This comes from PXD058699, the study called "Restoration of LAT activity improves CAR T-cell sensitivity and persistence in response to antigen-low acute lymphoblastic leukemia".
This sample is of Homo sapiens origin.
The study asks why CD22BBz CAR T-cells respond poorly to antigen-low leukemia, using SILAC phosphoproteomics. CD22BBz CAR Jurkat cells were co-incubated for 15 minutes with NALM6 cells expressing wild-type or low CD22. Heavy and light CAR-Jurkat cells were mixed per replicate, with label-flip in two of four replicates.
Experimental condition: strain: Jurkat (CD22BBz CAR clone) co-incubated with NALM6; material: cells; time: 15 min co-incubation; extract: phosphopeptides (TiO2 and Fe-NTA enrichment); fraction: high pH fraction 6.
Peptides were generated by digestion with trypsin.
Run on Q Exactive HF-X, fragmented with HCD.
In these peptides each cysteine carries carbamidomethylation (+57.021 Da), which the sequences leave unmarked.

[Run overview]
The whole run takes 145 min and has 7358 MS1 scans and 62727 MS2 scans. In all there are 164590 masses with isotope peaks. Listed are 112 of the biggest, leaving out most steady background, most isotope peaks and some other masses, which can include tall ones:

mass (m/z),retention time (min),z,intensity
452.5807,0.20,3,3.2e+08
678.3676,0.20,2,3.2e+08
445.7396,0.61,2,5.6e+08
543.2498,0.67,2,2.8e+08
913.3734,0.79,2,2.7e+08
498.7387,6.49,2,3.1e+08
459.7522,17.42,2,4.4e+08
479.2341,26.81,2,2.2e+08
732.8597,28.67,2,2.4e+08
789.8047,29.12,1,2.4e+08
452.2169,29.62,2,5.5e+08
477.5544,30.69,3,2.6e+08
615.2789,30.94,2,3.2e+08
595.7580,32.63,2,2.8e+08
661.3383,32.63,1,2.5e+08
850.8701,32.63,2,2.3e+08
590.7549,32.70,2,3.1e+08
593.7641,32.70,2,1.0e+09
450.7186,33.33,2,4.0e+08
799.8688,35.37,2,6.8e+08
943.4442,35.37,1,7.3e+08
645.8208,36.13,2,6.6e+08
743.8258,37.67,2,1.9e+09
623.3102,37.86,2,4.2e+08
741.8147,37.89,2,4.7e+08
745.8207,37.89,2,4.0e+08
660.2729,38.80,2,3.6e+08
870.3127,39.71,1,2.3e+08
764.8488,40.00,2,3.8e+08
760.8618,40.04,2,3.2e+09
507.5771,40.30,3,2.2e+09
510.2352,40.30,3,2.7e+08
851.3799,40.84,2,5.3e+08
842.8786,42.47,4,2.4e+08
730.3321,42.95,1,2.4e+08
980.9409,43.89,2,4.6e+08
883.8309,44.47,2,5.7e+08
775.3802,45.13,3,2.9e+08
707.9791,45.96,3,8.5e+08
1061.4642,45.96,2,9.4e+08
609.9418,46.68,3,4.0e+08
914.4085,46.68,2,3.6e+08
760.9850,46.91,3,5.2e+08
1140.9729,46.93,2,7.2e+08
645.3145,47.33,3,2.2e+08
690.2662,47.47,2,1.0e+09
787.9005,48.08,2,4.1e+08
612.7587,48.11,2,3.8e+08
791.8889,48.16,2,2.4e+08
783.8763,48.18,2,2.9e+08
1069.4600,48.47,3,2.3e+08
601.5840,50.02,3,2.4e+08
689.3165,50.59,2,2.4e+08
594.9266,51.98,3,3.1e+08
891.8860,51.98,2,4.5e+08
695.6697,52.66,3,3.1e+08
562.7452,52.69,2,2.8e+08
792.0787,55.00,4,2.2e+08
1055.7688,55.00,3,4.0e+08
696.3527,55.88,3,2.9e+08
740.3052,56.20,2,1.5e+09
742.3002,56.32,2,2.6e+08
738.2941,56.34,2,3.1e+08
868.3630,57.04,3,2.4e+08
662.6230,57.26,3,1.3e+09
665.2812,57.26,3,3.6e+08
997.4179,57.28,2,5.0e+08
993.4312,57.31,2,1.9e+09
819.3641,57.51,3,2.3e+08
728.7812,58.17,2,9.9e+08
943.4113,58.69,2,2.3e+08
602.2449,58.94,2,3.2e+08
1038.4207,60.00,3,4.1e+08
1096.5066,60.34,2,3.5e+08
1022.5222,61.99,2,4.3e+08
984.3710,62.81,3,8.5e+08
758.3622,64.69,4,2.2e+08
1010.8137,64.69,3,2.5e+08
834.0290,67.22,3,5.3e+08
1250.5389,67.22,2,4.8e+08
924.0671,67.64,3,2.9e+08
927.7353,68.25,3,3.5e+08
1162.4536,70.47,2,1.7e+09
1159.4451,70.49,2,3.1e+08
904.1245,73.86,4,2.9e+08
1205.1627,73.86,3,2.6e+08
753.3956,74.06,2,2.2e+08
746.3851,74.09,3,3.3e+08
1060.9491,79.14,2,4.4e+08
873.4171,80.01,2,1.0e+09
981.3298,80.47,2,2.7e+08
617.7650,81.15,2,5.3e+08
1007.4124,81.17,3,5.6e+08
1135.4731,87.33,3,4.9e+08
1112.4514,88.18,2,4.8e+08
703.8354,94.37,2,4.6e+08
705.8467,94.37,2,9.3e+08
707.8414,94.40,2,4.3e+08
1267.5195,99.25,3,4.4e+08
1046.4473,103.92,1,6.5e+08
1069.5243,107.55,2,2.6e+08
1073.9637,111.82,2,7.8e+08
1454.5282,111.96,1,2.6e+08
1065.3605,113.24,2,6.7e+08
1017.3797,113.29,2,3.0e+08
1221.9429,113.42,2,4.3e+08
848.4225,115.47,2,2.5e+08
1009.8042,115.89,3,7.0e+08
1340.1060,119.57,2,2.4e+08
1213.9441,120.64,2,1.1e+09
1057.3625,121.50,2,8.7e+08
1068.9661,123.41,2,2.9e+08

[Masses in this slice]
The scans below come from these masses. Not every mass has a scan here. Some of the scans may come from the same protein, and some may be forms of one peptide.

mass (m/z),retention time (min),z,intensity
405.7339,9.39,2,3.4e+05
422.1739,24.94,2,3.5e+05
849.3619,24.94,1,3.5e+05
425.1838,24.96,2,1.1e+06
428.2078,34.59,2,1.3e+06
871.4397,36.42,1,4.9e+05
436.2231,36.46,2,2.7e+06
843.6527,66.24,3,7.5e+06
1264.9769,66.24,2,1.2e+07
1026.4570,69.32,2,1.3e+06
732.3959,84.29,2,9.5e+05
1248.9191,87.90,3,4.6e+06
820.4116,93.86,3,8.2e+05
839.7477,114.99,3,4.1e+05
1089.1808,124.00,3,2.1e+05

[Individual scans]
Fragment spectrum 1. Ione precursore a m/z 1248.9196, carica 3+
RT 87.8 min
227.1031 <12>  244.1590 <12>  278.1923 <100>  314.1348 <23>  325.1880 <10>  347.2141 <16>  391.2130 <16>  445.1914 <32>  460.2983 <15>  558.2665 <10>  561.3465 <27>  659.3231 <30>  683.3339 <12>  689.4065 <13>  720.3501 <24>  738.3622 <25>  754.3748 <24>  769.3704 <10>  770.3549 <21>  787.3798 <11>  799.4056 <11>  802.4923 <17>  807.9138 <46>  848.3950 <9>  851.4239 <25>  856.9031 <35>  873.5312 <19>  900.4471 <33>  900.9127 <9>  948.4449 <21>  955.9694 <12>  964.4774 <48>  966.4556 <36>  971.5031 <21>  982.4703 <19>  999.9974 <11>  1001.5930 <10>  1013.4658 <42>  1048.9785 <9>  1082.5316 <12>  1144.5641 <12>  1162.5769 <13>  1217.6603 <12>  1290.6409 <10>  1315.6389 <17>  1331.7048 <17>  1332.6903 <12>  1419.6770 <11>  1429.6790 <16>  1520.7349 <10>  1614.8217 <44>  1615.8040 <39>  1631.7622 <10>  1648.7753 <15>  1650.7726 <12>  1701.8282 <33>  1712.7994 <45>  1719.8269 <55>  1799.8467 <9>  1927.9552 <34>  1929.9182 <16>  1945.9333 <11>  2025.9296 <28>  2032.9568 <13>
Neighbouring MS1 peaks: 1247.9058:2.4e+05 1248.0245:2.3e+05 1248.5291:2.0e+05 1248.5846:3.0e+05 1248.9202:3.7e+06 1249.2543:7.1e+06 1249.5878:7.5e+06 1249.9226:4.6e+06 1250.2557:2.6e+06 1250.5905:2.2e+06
Interpretation: EK[Label:2H(4)]EPSYPMPVQETQAPESPGENSEQALQTLS[Phospho]PR[Label:13C(6)] (99%)
Source protein: Mitochondrial antiviral-signaling protein (MAVS, Q7Z434)
Fragment matches: 227.1031 [internal EP] | 244.1590 [b2-H2O] | 278.1923 [y2] | 314.1348 [internal EPS] | 325.1880 [internal PVQ] | 347.2141 [y3-H3PO4] | 391.2130 [b3] | 445.1914 [y3] | 460.2983 [y4-H3PO4] | 561.3465 [y5-H3PO4] | 659.3231 [y5] | 683.3339 [internal PVQETQ] | 689.4065 [y6-H3PO4] | 720.3501 [b6-H2O] | 738.3622 [b6] | 769.3704 [y6-H2O] | 770.3549 [y6-NH3] | 787.3798 [y6] | 802.4923 [y7-H3PO4] | 807.9138 [y15-H3PO4++] | 848.3950 [y15-NH3++] | 856.9031 [y15++] | 873.5312 [y8-H3PO4] | 948.4449 [b8-H2O] | 964.4774 [y18-H3PO4++] | 966.4556 [b8] | 971.5031 [y8] | 999.9974 [y19-H3PO4++] | 1001.5930 [y9-H3PO4] | 1013.4658 [y18++] | 1048.9785 [y19++] | 1082.5316 [y9-NH3] | 1144.5641 [b10-H2O] | 1162.5769 [b10] | 1217.6603 [y11-H3PO4] | 1290.6409 [b11] | 1315.6389 [y11] | 1331.7048 [y12-H3PO4] | 1419.6770 [b12] | 1429.6790 [y12] | 1520.7349 [b13] | 1614.8217 [y15-H3PO4] | 1631.7622 [b14-NH3] | 1648.7753 [b14] | 1650.7726 [b30++] | 1712.7994 [y15] | 1719.8269 [b15] | 1927.9552 [y18-H3PO4] | 1945.9333 [b17] | 2025.9296 [y18] | 2032.9568 [b18]

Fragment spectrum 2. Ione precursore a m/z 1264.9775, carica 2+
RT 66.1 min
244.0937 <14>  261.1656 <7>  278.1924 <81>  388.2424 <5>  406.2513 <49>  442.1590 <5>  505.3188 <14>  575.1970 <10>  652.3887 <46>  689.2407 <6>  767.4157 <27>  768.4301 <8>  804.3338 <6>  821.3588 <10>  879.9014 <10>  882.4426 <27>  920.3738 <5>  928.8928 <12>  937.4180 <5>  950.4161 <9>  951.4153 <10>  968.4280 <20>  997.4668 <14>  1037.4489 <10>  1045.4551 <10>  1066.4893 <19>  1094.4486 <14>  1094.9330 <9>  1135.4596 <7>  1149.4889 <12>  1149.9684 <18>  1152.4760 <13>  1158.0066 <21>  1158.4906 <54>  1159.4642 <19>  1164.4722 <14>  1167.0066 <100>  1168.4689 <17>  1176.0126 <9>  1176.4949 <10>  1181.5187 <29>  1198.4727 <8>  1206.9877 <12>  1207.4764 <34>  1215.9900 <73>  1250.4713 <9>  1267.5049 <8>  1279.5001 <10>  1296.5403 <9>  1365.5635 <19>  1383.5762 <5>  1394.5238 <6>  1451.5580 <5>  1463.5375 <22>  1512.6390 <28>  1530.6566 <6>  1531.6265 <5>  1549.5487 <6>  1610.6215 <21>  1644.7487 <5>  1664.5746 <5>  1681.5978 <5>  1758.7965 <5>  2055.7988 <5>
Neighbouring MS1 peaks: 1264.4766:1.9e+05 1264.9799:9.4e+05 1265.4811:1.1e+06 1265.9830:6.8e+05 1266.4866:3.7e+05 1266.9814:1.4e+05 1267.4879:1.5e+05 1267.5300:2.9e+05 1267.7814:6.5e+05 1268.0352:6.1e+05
Interpretation: NESEDNK[Label:2H(4)]FS[Phospho]DDS[Phospho]DDDFVQPR[Label:13C(6)] (99%)
Source protein: Transcription intermediary factor 1-alpha (TRIM24, O15164)
Fragment matches: 244.0937 [b2] | 261.1656 [y2-NH3] | 278.1924 [y2] | 388.2424 [y3-H2O] | 406.2513 [y3] | 442.1590 [b4-H2O] | 505.3188 [y4] | 575.1970 [b5] | 652.3887 [y5] | 689.2407 [b6] | 767.4157 [y6] | 804.3338 [b7-NH3] | 821.3588 [b7] | 882.4426 [y7] | 928.8928 [y15-H3PO4++] | 950.4161 [b8-H2O] | 951.4153 [b8-H2O M+1] | 968.4280 [b8] | 997.4668 [y8] | 1037.4489 [b9-H3PO4] | 1066.4893 [y9-H3PO4] | 1094.4486 [y18-H3PO4++] | 1152.4760 [b10-H3PO4] | 1164.4722 [y9] | 1181.5187 [y10-H3PO4] | 1215.9900 [parent-H3PO4++] | 1267.5049 [b11-H3PO4] | 1279.5001 [y10] | 1296.5403 [y11-H3PO4] | 1394.5238 [y11] | 1463.5375 [y12-H3PO4] | 1610.6215 [y13-H3PO4]

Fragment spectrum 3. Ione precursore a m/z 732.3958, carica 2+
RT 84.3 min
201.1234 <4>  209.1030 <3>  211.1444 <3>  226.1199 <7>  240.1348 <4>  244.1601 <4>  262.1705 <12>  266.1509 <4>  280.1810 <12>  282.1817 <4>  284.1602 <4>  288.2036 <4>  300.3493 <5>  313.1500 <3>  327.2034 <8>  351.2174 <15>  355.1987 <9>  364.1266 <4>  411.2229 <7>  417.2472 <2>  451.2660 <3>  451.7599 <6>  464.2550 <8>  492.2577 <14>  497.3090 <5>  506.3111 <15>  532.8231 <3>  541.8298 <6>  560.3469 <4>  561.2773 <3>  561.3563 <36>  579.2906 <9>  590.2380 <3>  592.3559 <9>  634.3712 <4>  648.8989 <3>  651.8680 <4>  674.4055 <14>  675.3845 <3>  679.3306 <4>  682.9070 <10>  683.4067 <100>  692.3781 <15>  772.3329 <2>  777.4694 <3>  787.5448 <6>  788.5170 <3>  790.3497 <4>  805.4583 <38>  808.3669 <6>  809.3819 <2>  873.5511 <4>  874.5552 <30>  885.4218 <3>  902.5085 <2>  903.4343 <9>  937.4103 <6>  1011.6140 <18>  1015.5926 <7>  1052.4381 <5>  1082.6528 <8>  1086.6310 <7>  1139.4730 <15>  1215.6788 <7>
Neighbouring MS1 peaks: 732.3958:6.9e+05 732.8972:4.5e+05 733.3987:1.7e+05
Interpretation: S[Phospho]LTAHSLLPLAEK[Label:2H(4)] (99%)
Source protein: Ras GTPase-activating-like protein IQGAP3 (IQGAP3, Q86VI3)
Fragment matches: 201.1234 [internal SL] | 209.1030 [internal AH] | 211.1444 [internal LP] | 262.1705 [y2-H2O] | 280.1810 [y2] | 282.1817 [internal PLA] | 284.1602 [b3-H3PO4] | 351.2174 [y3] | 355.1987 [b4-H3PO4] | 364.1266 [b3-H2O] | 411.2229 [internal PLAE] | 451.2660 [internal HSLL] | 451.7599 [b9-H3PO4++] | 492.2577 [b5-H3PO4] | 497.3090 [y9-H2O++] | 506.3111 [y9++] | 532.8231 [y10-H2O++] | 541.8298 [y10++] | 561.3563 [y5] | 579.2906 [b6-H3PO4] | 590.2380 [b5] | 592.3559 [y11++] | 648.8989 [y12++] | 683.4067 [parent-H3PO4++] | 692.3781 [b7-H3PO4] | 772.3329 [b7-H2O] | 790.3497 [b7] | 805.4583 [b8-H3PO4] | 874.5552 [y8] | 885.4218 [b8-H2O] | 902.5085 [b9-H3PO4] | 903.4343 [b8] | 1011.6140 [y9] | 1015.5926 [b10-H3PO4] | 1082.6528 [y10] | 1086.6310 [b11-H3PO4] | 1215.6788 [b12-H3PO4]

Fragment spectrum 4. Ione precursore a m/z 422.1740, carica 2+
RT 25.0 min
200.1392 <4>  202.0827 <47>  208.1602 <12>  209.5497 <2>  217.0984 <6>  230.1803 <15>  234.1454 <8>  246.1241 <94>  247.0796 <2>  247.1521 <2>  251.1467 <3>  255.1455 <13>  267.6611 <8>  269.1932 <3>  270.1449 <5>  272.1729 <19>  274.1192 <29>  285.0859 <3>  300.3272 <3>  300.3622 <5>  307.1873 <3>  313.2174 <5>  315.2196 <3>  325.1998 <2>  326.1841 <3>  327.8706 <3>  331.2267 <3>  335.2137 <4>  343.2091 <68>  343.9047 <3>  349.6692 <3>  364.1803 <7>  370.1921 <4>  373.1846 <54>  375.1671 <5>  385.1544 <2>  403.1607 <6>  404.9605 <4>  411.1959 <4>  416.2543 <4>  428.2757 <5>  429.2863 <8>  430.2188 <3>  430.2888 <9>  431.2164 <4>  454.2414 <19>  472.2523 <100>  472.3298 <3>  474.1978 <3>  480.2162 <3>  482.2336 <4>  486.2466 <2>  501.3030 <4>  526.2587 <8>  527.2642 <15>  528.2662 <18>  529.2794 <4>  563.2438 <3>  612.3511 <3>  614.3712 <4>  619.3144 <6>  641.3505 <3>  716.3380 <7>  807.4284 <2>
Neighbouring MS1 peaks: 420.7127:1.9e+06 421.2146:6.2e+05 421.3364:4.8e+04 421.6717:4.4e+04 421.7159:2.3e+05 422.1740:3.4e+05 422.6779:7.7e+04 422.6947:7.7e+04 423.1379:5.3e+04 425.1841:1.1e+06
Interpretation: GS[Phospho]FEAPR (99%)
Source protein: LIM domain-containing protein ajuba (AJUBA, Q96IF1)
Fragment matches: 255.1455 [y2-NH3] | 272.1729 [y2] | 274.1192 [b3-H3PO4] | 325.1998 [y3-H2O] | 326.1841 [y3-NH3] | 343.2091 [y3] | 373.1846 [parent-H3PO4++] | 385.1544 [y6-NH3++] | 403.1607 [b4-H3PO4] | 454.2414 [y4-H2O] | 472.2523 [y4] | 474.1978 [b5-H3PO4] | 619.3144 [y5]

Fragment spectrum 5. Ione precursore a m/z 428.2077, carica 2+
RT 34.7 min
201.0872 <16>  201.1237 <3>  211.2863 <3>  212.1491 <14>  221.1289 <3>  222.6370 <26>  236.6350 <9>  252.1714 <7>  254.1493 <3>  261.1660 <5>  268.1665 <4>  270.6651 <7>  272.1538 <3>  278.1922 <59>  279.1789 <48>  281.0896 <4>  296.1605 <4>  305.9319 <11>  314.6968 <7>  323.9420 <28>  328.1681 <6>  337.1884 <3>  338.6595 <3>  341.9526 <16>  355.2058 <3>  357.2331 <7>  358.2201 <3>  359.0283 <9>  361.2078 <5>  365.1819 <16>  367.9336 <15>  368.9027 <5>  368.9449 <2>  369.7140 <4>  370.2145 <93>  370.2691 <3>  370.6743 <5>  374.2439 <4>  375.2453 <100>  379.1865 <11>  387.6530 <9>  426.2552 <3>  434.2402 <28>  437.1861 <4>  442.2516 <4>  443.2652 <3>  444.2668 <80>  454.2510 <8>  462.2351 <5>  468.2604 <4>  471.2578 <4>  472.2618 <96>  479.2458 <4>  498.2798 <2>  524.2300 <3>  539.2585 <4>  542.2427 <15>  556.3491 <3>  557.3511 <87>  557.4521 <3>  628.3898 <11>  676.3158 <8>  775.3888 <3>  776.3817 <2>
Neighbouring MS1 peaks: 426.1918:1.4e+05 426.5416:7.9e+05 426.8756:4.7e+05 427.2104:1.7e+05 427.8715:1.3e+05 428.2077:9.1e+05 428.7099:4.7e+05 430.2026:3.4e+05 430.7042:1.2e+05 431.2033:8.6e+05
Interpretation: EALS[Phospho]PPR[Label:13C(6)] (99%)
Source protein: Methyl-CpG-binding domain protein 4 (MBD4, O95243)
Fragment matches: 201.0872 [b2] | 222.6370 [y4-H3PO4++] | 261.1660 [y2-NH3] | 278.1922 [y2] | 279.1789 [y5-H3PO4++] | 281.0896 [internal LS[Phospho]] | 296.1605 [b3-H2O] | 314.6968 [y6-H3PO4++] | 328.1681 [y5++] | 357.2331 [y3-H2O] | 358.2201 [y3-NH3] | 375.2453 [y3] | 444.2668 [y4-H3PO4] | 524.2300 [y4-H2O] | 542.2427 [y4] | 557.3511 [y5-H3PO4] | 628.3898 [y6-H3PO4]

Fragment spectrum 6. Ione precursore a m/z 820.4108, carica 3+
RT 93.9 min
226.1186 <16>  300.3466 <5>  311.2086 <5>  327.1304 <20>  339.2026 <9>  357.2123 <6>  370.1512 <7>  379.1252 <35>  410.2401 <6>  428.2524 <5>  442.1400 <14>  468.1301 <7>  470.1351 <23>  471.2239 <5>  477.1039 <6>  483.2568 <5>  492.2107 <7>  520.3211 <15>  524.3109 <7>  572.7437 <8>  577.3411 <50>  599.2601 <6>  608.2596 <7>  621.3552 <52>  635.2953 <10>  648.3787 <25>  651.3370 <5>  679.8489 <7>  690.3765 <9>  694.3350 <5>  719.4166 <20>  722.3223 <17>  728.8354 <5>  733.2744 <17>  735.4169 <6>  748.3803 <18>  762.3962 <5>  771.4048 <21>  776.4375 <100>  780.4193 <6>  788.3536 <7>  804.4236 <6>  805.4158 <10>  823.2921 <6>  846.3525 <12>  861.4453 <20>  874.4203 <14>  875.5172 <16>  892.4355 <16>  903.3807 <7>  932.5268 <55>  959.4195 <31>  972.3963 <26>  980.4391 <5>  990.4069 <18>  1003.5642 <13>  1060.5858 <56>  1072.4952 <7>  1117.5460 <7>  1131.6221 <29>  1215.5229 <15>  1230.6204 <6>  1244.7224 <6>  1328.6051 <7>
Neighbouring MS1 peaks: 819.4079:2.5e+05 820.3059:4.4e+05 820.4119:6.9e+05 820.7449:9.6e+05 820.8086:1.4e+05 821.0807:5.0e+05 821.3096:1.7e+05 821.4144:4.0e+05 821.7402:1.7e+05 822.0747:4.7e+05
Interpretation: HS[Phospho]YPPALGSPGALAGAGVGAAGPLER[Label:13C(6)] (99%)
Source protein: LIM domain-containing protein ajuba (AJUBA, Q96IF1)
Fragment matches: 226.1186 [internal PGA] | 339.2026 [internal PALG] | 370.1512 [b3-H3PO4] | 410.2401 [internal PGALA] | 468.1301 [b3] | 520.3211 [y4] | 572.7437 [b11++] | 577.3411 [y5] | 599.2601 [b12-H2O++] | 608.2596 [b12++] | 635.2953 [b6-H3PO4] | 648.3787 [y6] | 651.3370 [b14-H3PO4++] | 679.8489 [b15-H3PO4++] | 719.4166 [y7] | 728.8354 [b15++] | 733.2744 [b6] | 735.4169 [y17++] | 748.3803 [b7-H3PO4] | 776.4375 [y8] | 846.3525 [b7] | 875.5172 [y9] | 892.4355 [b9-H3PO4] | 903.3807 [b8] | 932.5268 [y10] | 972.3963 [b9-H2O] | 990.4069 [b9] | 1003.5642 [y11] | 1060.5858 [y12] | 1117.5460 [b12-H3PO4] | 1131.6221 [y13] | 1215.5229 [b12] | 1230.6204 [b13-H3PO4] | 1244.7224 [y14] | 1328.6051 [b13]

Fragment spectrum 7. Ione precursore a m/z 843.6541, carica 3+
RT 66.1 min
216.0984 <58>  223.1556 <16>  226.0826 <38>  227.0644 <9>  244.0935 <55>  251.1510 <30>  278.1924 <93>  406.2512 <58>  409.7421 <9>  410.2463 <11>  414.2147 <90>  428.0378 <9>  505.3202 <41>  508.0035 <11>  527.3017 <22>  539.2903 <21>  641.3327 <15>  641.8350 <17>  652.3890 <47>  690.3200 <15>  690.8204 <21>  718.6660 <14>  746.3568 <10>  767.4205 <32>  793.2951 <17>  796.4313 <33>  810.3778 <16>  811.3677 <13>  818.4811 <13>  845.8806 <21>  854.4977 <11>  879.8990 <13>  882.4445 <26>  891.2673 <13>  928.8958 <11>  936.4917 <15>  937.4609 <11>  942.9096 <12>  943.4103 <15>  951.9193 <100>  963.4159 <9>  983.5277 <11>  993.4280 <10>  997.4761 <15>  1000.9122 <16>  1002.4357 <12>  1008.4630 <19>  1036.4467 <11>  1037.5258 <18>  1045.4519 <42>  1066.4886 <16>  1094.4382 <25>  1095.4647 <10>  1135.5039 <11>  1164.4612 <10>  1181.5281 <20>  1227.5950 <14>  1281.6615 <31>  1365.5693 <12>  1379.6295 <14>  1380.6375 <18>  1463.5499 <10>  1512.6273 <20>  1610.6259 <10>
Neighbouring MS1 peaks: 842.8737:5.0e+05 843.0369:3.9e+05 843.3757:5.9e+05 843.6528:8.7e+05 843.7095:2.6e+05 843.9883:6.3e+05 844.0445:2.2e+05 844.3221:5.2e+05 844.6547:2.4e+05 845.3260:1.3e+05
The same neutral mass as scan 2, in a different charge state and at about the same time. The peaks in common include that scan's y2, y3, y4, y5, y6, y7, y8 and y9.
Interpretation: NESEDNK[Label:2H(4)]FS[Phospho]DDS[Phospho]DDDFVQPR[Label:13C(6)] (98%)
Source protein: Transcription intermediary factor 1-alpha (TRIM24, O15164)
Fragment matches: 216.0984 [a2] | 226.0826 [b2-H2O] | 227.0644 [b2-NH3] | 244.0935 [b2] | 278.1924 [y2] | 406.2512 [y3] | 505.3202 [y4] | 652.3890 [y5] | 767.4205 [y6] | 882.4445 [y7] | 928.8958 [y15-H3PO4++] | 997.4761 [y8] | 1066.4886 [y9-H3PO4] | 1094.4382 [y18-H3PO4++] | 1164.4612 [y9] | 1181.5281 [y10-H3PO4] | 1463.5499 [y12-H3PO4] | 1610.6259 [y13-H3PO4]

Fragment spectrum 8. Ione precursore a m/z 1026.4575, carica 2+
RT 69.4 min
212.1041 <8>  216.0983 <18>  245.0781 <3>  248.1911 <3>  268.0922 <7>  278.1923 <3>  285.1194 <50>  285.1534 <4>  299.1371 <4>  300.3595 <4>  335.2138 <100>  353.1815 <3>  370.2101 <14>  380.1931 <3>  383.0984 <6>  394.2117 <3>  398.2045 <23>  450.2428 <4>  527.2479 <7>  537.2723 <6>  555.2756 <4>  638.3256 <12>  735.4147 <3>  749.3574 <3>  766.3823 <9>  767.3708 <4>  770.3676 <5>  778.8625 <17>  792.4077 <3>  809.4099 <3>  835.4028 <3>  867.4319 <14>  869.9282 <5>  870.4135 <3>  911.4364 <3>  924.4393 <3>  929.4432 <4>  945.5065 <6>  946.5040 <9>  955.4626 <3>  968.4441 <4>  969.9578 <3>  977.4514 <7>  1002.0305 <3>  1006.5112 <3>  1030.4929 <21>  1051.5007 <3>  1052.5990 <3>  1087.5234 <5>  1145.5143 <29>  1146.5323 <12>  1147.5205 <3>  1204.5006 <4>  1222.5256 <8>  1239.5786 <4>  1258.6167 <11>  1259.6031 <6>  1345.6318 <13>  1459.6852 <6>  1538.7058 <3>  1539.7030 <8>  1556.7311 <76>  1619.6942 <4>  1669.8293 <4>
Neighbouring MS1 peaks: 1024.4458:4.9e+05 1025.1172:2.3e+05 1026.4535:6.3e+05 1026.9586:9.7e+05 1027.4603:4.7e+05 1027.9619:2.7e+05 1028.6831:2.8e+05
Interpretation: SQS[Phospho]LPNSLDYTQTSDPGR[Label:13C(6)] (98%)
Source protein: Regulator of microtubule dynamics protein 3 (RMDN3, Q96TC7)
Fragment matches: 212.1041 [internal PN] | 216.0983 [b2] | 285.1194 [b3-H3PO4] | 299.1371 [internal PNS] | 335.2138 [y3] | 383.0984 [b3] | 398.2045 [b4-H3PO4] | 450.2428 [y4] | 527.2479 [internal PNSLD] | 537.2723 [y5] | 638.3256 [y6] | 749.3574 [y7-NH3] | 766.3823 [y7] | 770.3676 [y14-NH3++] | 778.8625 [y14++] | 809.4099 [b8-H3PO4] | 835.4028 [y15++] | 867.4319 [y8] | 869.9282 [y16-H3PO4++] | 924.4393 [b9-H3PO4] | 977.4514 [parent-H3PO4++] | 1030.4929 [y9] | 1087.5234 [b10-H3PO4] | 1145.5143 [y10] | 1258.6167 [y11] | 1345.6318 [y12] | 1459.6852 [y13] | 1538.7058 [y14-H2O] | 1539.7030 [y14-NH3] | 1556.7311 [y14] | 1619.6942 [b15-H3PO4] | 1669.8293 [y15]

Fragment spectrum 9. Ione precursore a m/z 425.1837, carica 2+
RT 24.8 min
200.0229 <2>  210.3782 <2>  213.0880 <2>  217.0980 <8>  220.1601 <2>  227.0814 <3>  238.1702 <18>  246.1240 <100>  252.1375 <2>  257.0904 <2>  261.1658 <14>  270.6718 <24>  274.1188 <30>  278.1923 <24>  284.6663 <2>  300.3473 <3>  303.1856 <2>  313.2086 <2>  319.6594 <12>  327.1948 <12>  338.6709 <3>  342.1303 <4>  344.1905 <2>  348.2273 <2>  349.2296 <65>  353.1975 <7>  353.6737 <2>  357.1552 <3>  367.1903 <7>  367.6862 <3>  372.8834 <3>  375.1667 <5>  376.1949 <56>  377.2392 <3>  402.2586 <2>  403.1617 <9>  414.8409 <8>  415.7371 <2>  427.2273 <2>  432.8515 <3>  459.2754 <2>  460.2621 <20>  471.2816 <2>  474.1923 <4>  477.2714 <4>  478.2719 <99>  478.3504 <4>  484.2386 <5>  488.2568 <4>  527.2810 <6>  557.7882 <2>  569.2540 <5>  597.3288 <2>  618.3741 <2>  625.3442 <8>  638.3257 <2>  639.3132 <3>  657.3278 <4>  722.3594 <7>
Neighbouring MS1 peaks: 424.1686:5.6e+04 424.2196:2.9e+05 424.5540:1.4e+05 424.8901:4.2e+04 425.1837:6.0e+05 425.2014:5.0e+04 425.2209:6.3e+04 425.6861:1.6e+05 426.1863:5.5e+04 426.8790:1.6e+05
Against scan 4, the neutral mass is about 6.02 Da heavier. Shifted by that mass: scan 4's y2 to 278.1923, y3 to 349.2296, y4 to 478.2719, y5 to 625.3442.
Interpretation: GS[Phospho]FEAPR[Label:13C(6)] (99%)
Source protein: LIM domain-containing protein ajuba (AJUBA, Q96IF1)
Fragment matches: 261.1658 [y2-NH3] | 274.1188 [b3-H3PO4] | 278.1923 [y2] | 349.2296 [y3] | 376.1949 [parent-H3PO4++] | 403.1617 [b4-H3PO4] | 460.2621 [y4-H2O] | 474.1923 [b5-H3PO4] | 478.2719 [y4] | 625.3442 [y5]

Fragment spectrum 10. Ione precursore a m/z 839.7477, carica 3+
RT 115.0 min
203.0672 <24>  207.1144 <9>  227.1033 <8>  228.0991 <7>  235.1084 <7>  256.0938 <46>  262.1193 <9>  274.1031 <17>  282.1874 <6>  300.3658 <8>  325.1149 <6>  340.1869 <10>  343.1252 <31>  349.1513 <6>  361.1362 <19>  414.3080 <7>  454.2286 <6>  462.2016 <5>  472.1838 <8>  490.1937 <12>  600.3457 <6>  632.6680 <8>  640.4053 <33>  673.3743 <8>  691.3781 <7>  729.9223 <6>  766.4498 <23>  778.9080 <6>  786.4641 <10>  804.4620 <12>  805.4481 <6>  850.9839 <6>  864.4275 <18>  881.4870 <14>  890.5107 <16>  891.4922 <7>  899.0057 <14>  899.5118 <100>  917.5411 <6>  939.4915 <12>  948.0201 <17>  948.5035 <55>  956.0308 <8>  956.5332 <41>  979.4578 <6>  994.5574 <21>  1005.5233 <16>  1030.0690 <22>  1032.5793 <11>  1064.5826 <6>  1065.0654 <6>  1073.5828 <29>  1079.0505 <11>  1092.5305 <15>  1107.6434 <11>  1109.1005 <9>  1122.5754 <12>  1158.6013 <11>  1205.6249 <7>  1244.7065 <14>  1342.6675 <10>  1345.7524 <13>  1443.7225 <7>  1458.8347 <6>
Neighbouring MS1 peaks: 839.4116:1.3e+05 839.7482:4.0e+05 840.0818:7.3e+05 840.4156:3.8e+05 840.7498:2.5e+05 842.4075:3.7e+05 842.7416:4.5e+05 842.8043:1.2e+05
Interpretation: DSASFNPELLTHILDGS[Phospho]PEK[Label:2H(4)]TR[Label:13C(6)] (99%)
Source protein: Peroxisomal acyl-coenzyme A oxidase 1 (ACOX1, Q15067)
Fragment matches: 203.0672 [b2] | 207.1144 [internal SF-CO] | 227.1033 [internal PE] | 235.1084 [internal SF] | 256.0938 [b3-H2O] | 262.1193 [internal FN] | 274.1031 [b3] | 282.1874 [y2] | 340.1869 [internal PEL] | 343.1252 [b4-H2O] | 349.1513 [internal SFN] | 361.1362 [b4] | 414.3080 [y3] | 454.2286 [internal NPEL] | 490.1937 [b5-H2O] | 640.4053 [y5] | 673.3743 [y12-H3PO4++] | 691.3781 [internal PELLTH] | 729.9223 [y13-H3PO4++] | 766.4498 [y7-H3PO4] | 778.9080 [y13++] | 786.4641 [y14-H3PO4++] | 850.9839 [y15-H3PO4++] | 864.4275 [y7] | 881.4870 [y8-H3PO4] | 899.5118 [y16-H3PO4++] | 939.4915 [y16-H2O++] | 948.5035 [y16++] | 956.5332 [y17-H3PO4++] | 979.4578 [y8] | 994.5574 [y9-H3PO4] | 1005.5233 [y17++] | 1030.0690 [y18-H3PO4++] | 1073.5828 [y19-H3PO4++] | 1079.0505 [y18++] | 1092.5305 [y9] | 1107.6434 [y10-H3PO4] | 1109.1005 [y20-H3PO4++] | 1122.5754 [y19++] | 1205.6249 [y10] | 1244.7065 [y11-H3PO4] | 1342.6675 [y11] | 1345.7524 [y12-H3PO4] | 1443.7225 [y12] | 1458.8347 [y13-H3PO4]

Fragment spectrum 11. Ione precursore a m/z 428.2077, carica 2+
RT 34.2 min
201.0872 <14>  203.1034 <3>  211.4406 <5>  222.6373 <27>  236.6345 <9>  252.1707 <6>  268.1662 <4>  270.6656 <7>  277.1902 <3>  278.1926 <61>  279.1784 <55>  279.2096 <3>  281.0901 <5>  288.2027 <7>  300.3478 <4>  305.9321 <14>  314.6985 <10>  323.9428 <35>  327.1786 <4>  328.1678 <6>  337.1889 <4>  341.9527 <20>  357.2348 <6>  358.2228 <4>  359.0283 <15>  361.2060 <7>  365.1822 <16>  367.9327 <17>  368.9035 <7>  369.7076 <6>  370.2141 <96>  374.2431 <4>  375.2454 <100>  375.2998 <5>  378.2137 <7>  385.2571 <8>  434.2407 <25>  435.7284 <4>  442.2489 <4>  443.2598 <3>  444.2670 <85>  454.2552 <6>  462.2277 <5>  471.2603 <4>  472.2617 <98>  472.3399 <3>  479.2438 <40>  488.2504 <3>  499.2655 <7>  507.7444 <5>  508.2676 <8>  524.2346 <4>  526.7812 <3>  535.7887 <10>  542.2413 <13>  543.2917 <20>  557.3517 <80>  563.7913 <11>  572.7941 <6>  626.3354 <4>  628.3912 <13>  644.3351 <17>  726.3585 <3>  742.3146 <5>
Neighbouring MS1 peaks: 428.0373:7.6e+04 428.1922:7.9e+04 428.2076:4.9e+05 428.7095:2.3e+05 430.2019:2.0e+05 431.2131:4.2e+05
The same precursor as scan 5 and at about the same time. The peaks in common include scan 5's b2, y2, y3, y4 and y5++.
Interpretation: EALS[Phospho]PPR[Label:13C(6)] (99%)
Source protein: Methyl-CpG-binding domain protein 4 (MBD4, O95243)
Fragment matches: 201.0872 [b2] | 222.6373 [y4-H3PO4++] | 278.1926 [y2] | 279.1784 [y5-H3PO4++] | 281.0901 [internal LS[Phospho]] | 314.6985 [y6-H3PO4++] | 328.1678 [y5++] | 357.2348 [y3-H2O] | 358.2228 [y3-NH3] | 375.2454 [y3] | 444.2670 [y4-H3PO4] | 524.2346 [y4-H2O] | 542.2413 [y4] | 557.3517 [y5-H3PO4] | 628.3912 [y6-H3PO4] | 726.3585 [y6]

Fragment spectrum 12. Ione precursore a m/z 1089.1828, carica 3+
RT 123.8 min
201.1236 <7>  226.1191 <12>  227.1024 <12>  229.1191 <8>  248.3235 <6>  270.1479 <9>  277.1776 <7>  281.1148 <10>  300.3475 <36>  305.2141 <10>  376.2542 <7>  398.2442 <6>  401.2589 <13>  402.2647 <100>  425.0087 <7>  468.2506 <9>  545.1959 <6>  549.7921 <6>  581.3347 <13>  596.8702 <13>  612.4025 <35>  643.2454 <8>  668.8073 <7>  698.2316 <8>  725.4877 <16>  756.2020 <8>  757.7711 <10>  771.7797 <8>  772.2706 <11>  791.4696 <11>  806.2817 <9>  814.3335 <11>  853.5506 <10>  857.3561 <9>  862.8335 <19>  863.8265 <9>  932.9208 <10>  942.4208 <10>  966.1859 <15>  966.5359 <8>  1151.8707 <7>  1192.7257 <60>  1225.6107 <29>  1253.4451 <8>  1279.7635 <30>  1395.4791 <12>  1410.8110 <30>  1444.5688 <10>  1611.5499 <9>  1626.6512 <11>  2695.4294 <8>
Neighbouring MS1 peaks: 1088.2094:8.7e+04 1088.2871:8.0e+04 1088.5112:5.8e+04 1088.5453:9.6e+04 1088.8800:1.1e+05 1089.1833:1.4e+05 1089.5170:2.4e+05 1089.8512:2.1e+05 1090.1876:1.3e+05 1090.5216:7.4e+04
Interpretation: LDS[Phospho]ETESDHDDAFLSIMSPEIQLPLPPGK[Label:2H(4)] (40%) / LDSETES[Phospho]DHDDAFLSIMSPEIQLPLPPGK[Label:2H(4)] (25%) / LDSET[Phospho]ESDHDDAFLSIMSPEIQLPLPPGK[Label:2H(4)] (25%)
Source protein: Protein capicua homolog (CIC, Q96RK0)
Fragment matches for the first candidate: 201.1236 [a2] | 227.1024 [internal PE] | 229.1191 [b2] | 305.2141 [y3] | 402.2647 [y4] | 468.2506 [internal PEIQ] | 581.3347 [internal PEIQL] | 596.8702 [y11++] | 612.4025 [y6] | 698.2316 [b12++] | 725.4877 [y7] | 771.7797 [b13++] | 853.5506 [y8] | 862.8335 [b15-H2O++] | 1192.7257 [y11] | 1279.7635 [y12] | 1395.4791 [b12] | 1410.8110 [y13] | 1444.5688 [b13-H3PO4]

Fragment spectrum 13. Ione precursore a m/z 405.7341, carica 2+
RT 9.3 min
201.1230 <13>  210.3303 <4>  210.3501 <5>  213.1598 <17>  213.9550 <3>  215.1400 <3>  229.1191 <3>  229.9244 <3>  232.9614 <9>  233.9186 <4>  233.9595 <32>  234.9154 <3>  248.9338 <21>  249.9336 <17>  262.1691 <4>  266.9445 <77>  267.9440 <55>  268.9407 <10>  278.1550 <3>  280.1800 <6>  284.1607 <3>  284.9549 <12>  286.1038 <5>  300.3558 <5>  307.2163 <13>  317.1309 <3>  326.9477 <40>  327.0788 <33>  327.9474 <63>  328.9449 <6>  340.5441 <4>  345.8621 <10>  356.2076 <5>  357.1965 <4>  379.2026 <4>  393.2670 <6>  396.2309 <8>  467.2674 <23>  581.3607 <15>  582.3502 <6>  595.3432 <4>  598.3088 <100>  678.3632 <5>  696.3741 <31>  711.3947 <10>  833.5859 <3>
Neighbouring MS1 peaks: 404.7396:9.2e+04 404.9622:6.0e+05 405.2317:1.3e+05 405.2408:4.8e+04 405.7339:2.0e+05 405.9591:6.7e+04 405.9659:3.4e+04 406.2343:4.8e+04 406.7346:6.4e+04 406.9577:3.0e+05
Interpretation: VIMATNR[Label:13C(6)] (65%) / VLMATNR[Label:13C(6)] (35%)
Source protein: 26S proteasome regulatory subunit 6B (PSMC4, P43686) (or a close relative)
Fragment matches for the first candidate: 213.1598 [b2] | 278.1550 [y2-NH3] | 379.2026 [y3-NH3] | 396.2309 [y3] | 467.2674 [y4] | 598.3088 [y5] | 711.3947 [y6]

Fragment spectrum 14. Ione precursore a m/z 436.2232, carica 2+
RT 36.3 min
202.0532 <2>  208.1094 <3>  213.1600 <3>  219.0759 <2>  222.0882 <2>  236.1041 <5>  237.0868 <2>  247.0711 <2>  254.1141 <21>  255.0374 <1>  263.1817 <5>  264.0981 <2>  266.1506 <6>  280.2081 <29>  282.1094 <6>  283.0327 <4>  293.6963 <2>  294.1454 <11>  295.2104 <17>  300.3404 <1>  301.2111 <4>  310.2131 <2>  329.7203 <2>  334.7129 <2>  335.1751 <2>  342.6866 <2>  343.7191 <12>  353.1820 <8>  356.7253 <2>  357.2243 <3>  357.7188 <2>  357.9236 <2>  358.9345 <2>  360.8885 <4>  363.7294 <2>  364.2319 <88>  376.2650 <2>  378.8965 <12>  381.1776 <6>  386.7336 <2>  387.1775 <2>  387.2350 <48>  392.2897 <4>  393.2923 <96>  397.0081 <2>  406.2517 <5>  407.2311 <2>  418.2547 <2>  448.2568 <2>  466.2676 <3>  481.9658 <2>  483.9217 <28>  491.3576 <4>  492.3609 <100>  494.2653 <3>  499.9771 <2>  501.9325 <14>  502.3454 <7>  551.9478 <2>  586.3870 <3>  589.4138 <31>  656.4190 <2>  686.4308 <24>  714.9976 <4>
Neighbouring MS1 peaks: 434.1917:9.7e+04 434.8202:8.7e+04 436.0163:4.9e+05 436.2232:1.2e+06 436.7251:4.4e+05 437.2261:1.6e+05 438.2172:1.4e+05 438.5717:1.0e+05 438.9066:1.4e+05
Interpretation: DS[Phospho]PVIVR[Label:13C(6)] (99%)
Source protein: Protein capicua homolog (CIC, Q96RK0)
Fragment matches: 213.1600 [internal VI] | 255.0374 [a2] | 263.1817 [y2-NH3] | 280.2081 [y2] | 282.1094 [b3-H3PO4] | 283.0327 [b2] | 295.2104 [y5++] | 310.2131 [internal PVI] | 329.7203 [y6-H3PO4++] | 376.2650 [y3-NH3] | 381.1776 [b4-H3PO4] | 387.2350 [parent-H3PO4++] | 393.2923 [y3] | 492.3609 [y4] | 494.2653 [b5-H3PO4] | 589.4138 [y5]

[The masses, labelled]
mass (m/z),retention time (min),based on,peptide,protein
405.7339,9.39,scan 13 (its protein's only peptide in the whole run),VIMATNR[Label:13C(6)] (I or L uncertain),PSMC4 (or a close relative) (rests on one peptide)
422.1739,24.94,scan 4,GS[Phospho]FEAPR,AJUBA
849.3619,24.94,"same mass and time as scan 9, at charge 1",GS[Phospho]FEAPR[Label:13C(6)],AJUBA
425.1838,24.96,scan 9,GS[Phospho]FEAPR[Label:13C(6)],AJUBA
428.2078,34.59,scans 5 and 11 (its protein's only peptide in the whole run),EALS[Phospho]PPR[Label:13C(6)],MBD4 (rests on one peptide)
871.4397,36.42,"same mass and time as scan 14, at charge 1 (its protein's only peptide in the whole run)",DS[Phospho]PVIVR[Label:13C(6)],CIC (rests on one peptide)
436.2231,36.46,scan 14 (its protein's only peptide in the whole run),DS[Phospho]PVIVR[Label:13C(6)],CIC (rests on one peptide)
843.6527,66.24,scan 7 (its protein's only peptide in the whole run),NESEDNK[Label:2H(4)]FS[Phospho]DDS[Phospho]DDDFVQPR[Label:13C(6)],TRIM24 (rests on one peptide)
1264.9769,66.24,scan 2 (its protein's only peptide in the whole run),NESEDNK[Label:2H(4)]FS[Phospho]DDS[Phospho]DDDFVQPR[Label:13C(6)],TRIM24 (rests on one peptide)
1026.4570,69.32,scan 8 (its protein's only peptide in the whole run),SQS[Phospho]LPNSLDYTQTSDPGR[Label:13C(6)],RMDN3 (rests on one peptide)
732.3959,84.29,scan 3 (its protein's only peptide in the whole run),S[Phospho]LTAHSLLPLAEK[Label:2H(4)],IQGAP3 (rests on one peptide)
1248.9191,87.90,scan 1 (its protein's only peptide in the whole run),EK[Label:2H(4)]EPSYPMPVQETQAPESPGENSEQALQTLS[Phospho]PR[Label:13C(6)],MAVS (rests on one peptide)
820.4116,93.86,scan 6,HS[Phospho]YPPALGSPGALAGAGVGAAGPLER[Label:13C(6)],AJUBA
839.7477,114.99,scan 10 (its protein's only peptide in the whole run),DSASFNPELLTHILDGS[Phospho]PEK[Label:2H(4)]TR[Label:13C(6)],ACOX1 (rests on one peptide)
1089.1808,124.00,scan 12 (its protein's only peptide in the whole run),LDS[Phospho]ETESDHDDAFLSIMSPEIQLPLPPGK[Label:2H(4)] (site uncertain),CIC (rests on one peptide)

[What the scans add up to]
- Scans 4, 6 and 9: 2 peptides of LIM domain-containing protein ajuba (AJUBA, Q96IF1). These scans cover residues 78-84 and 229-254 of its 538 residues.
- Scans 12 and 14: 2 peptides of Protein capicua homolog (CIC, Q96RK0). These scans cover residues 808-814 and 1049-1077 of its 2517 residues.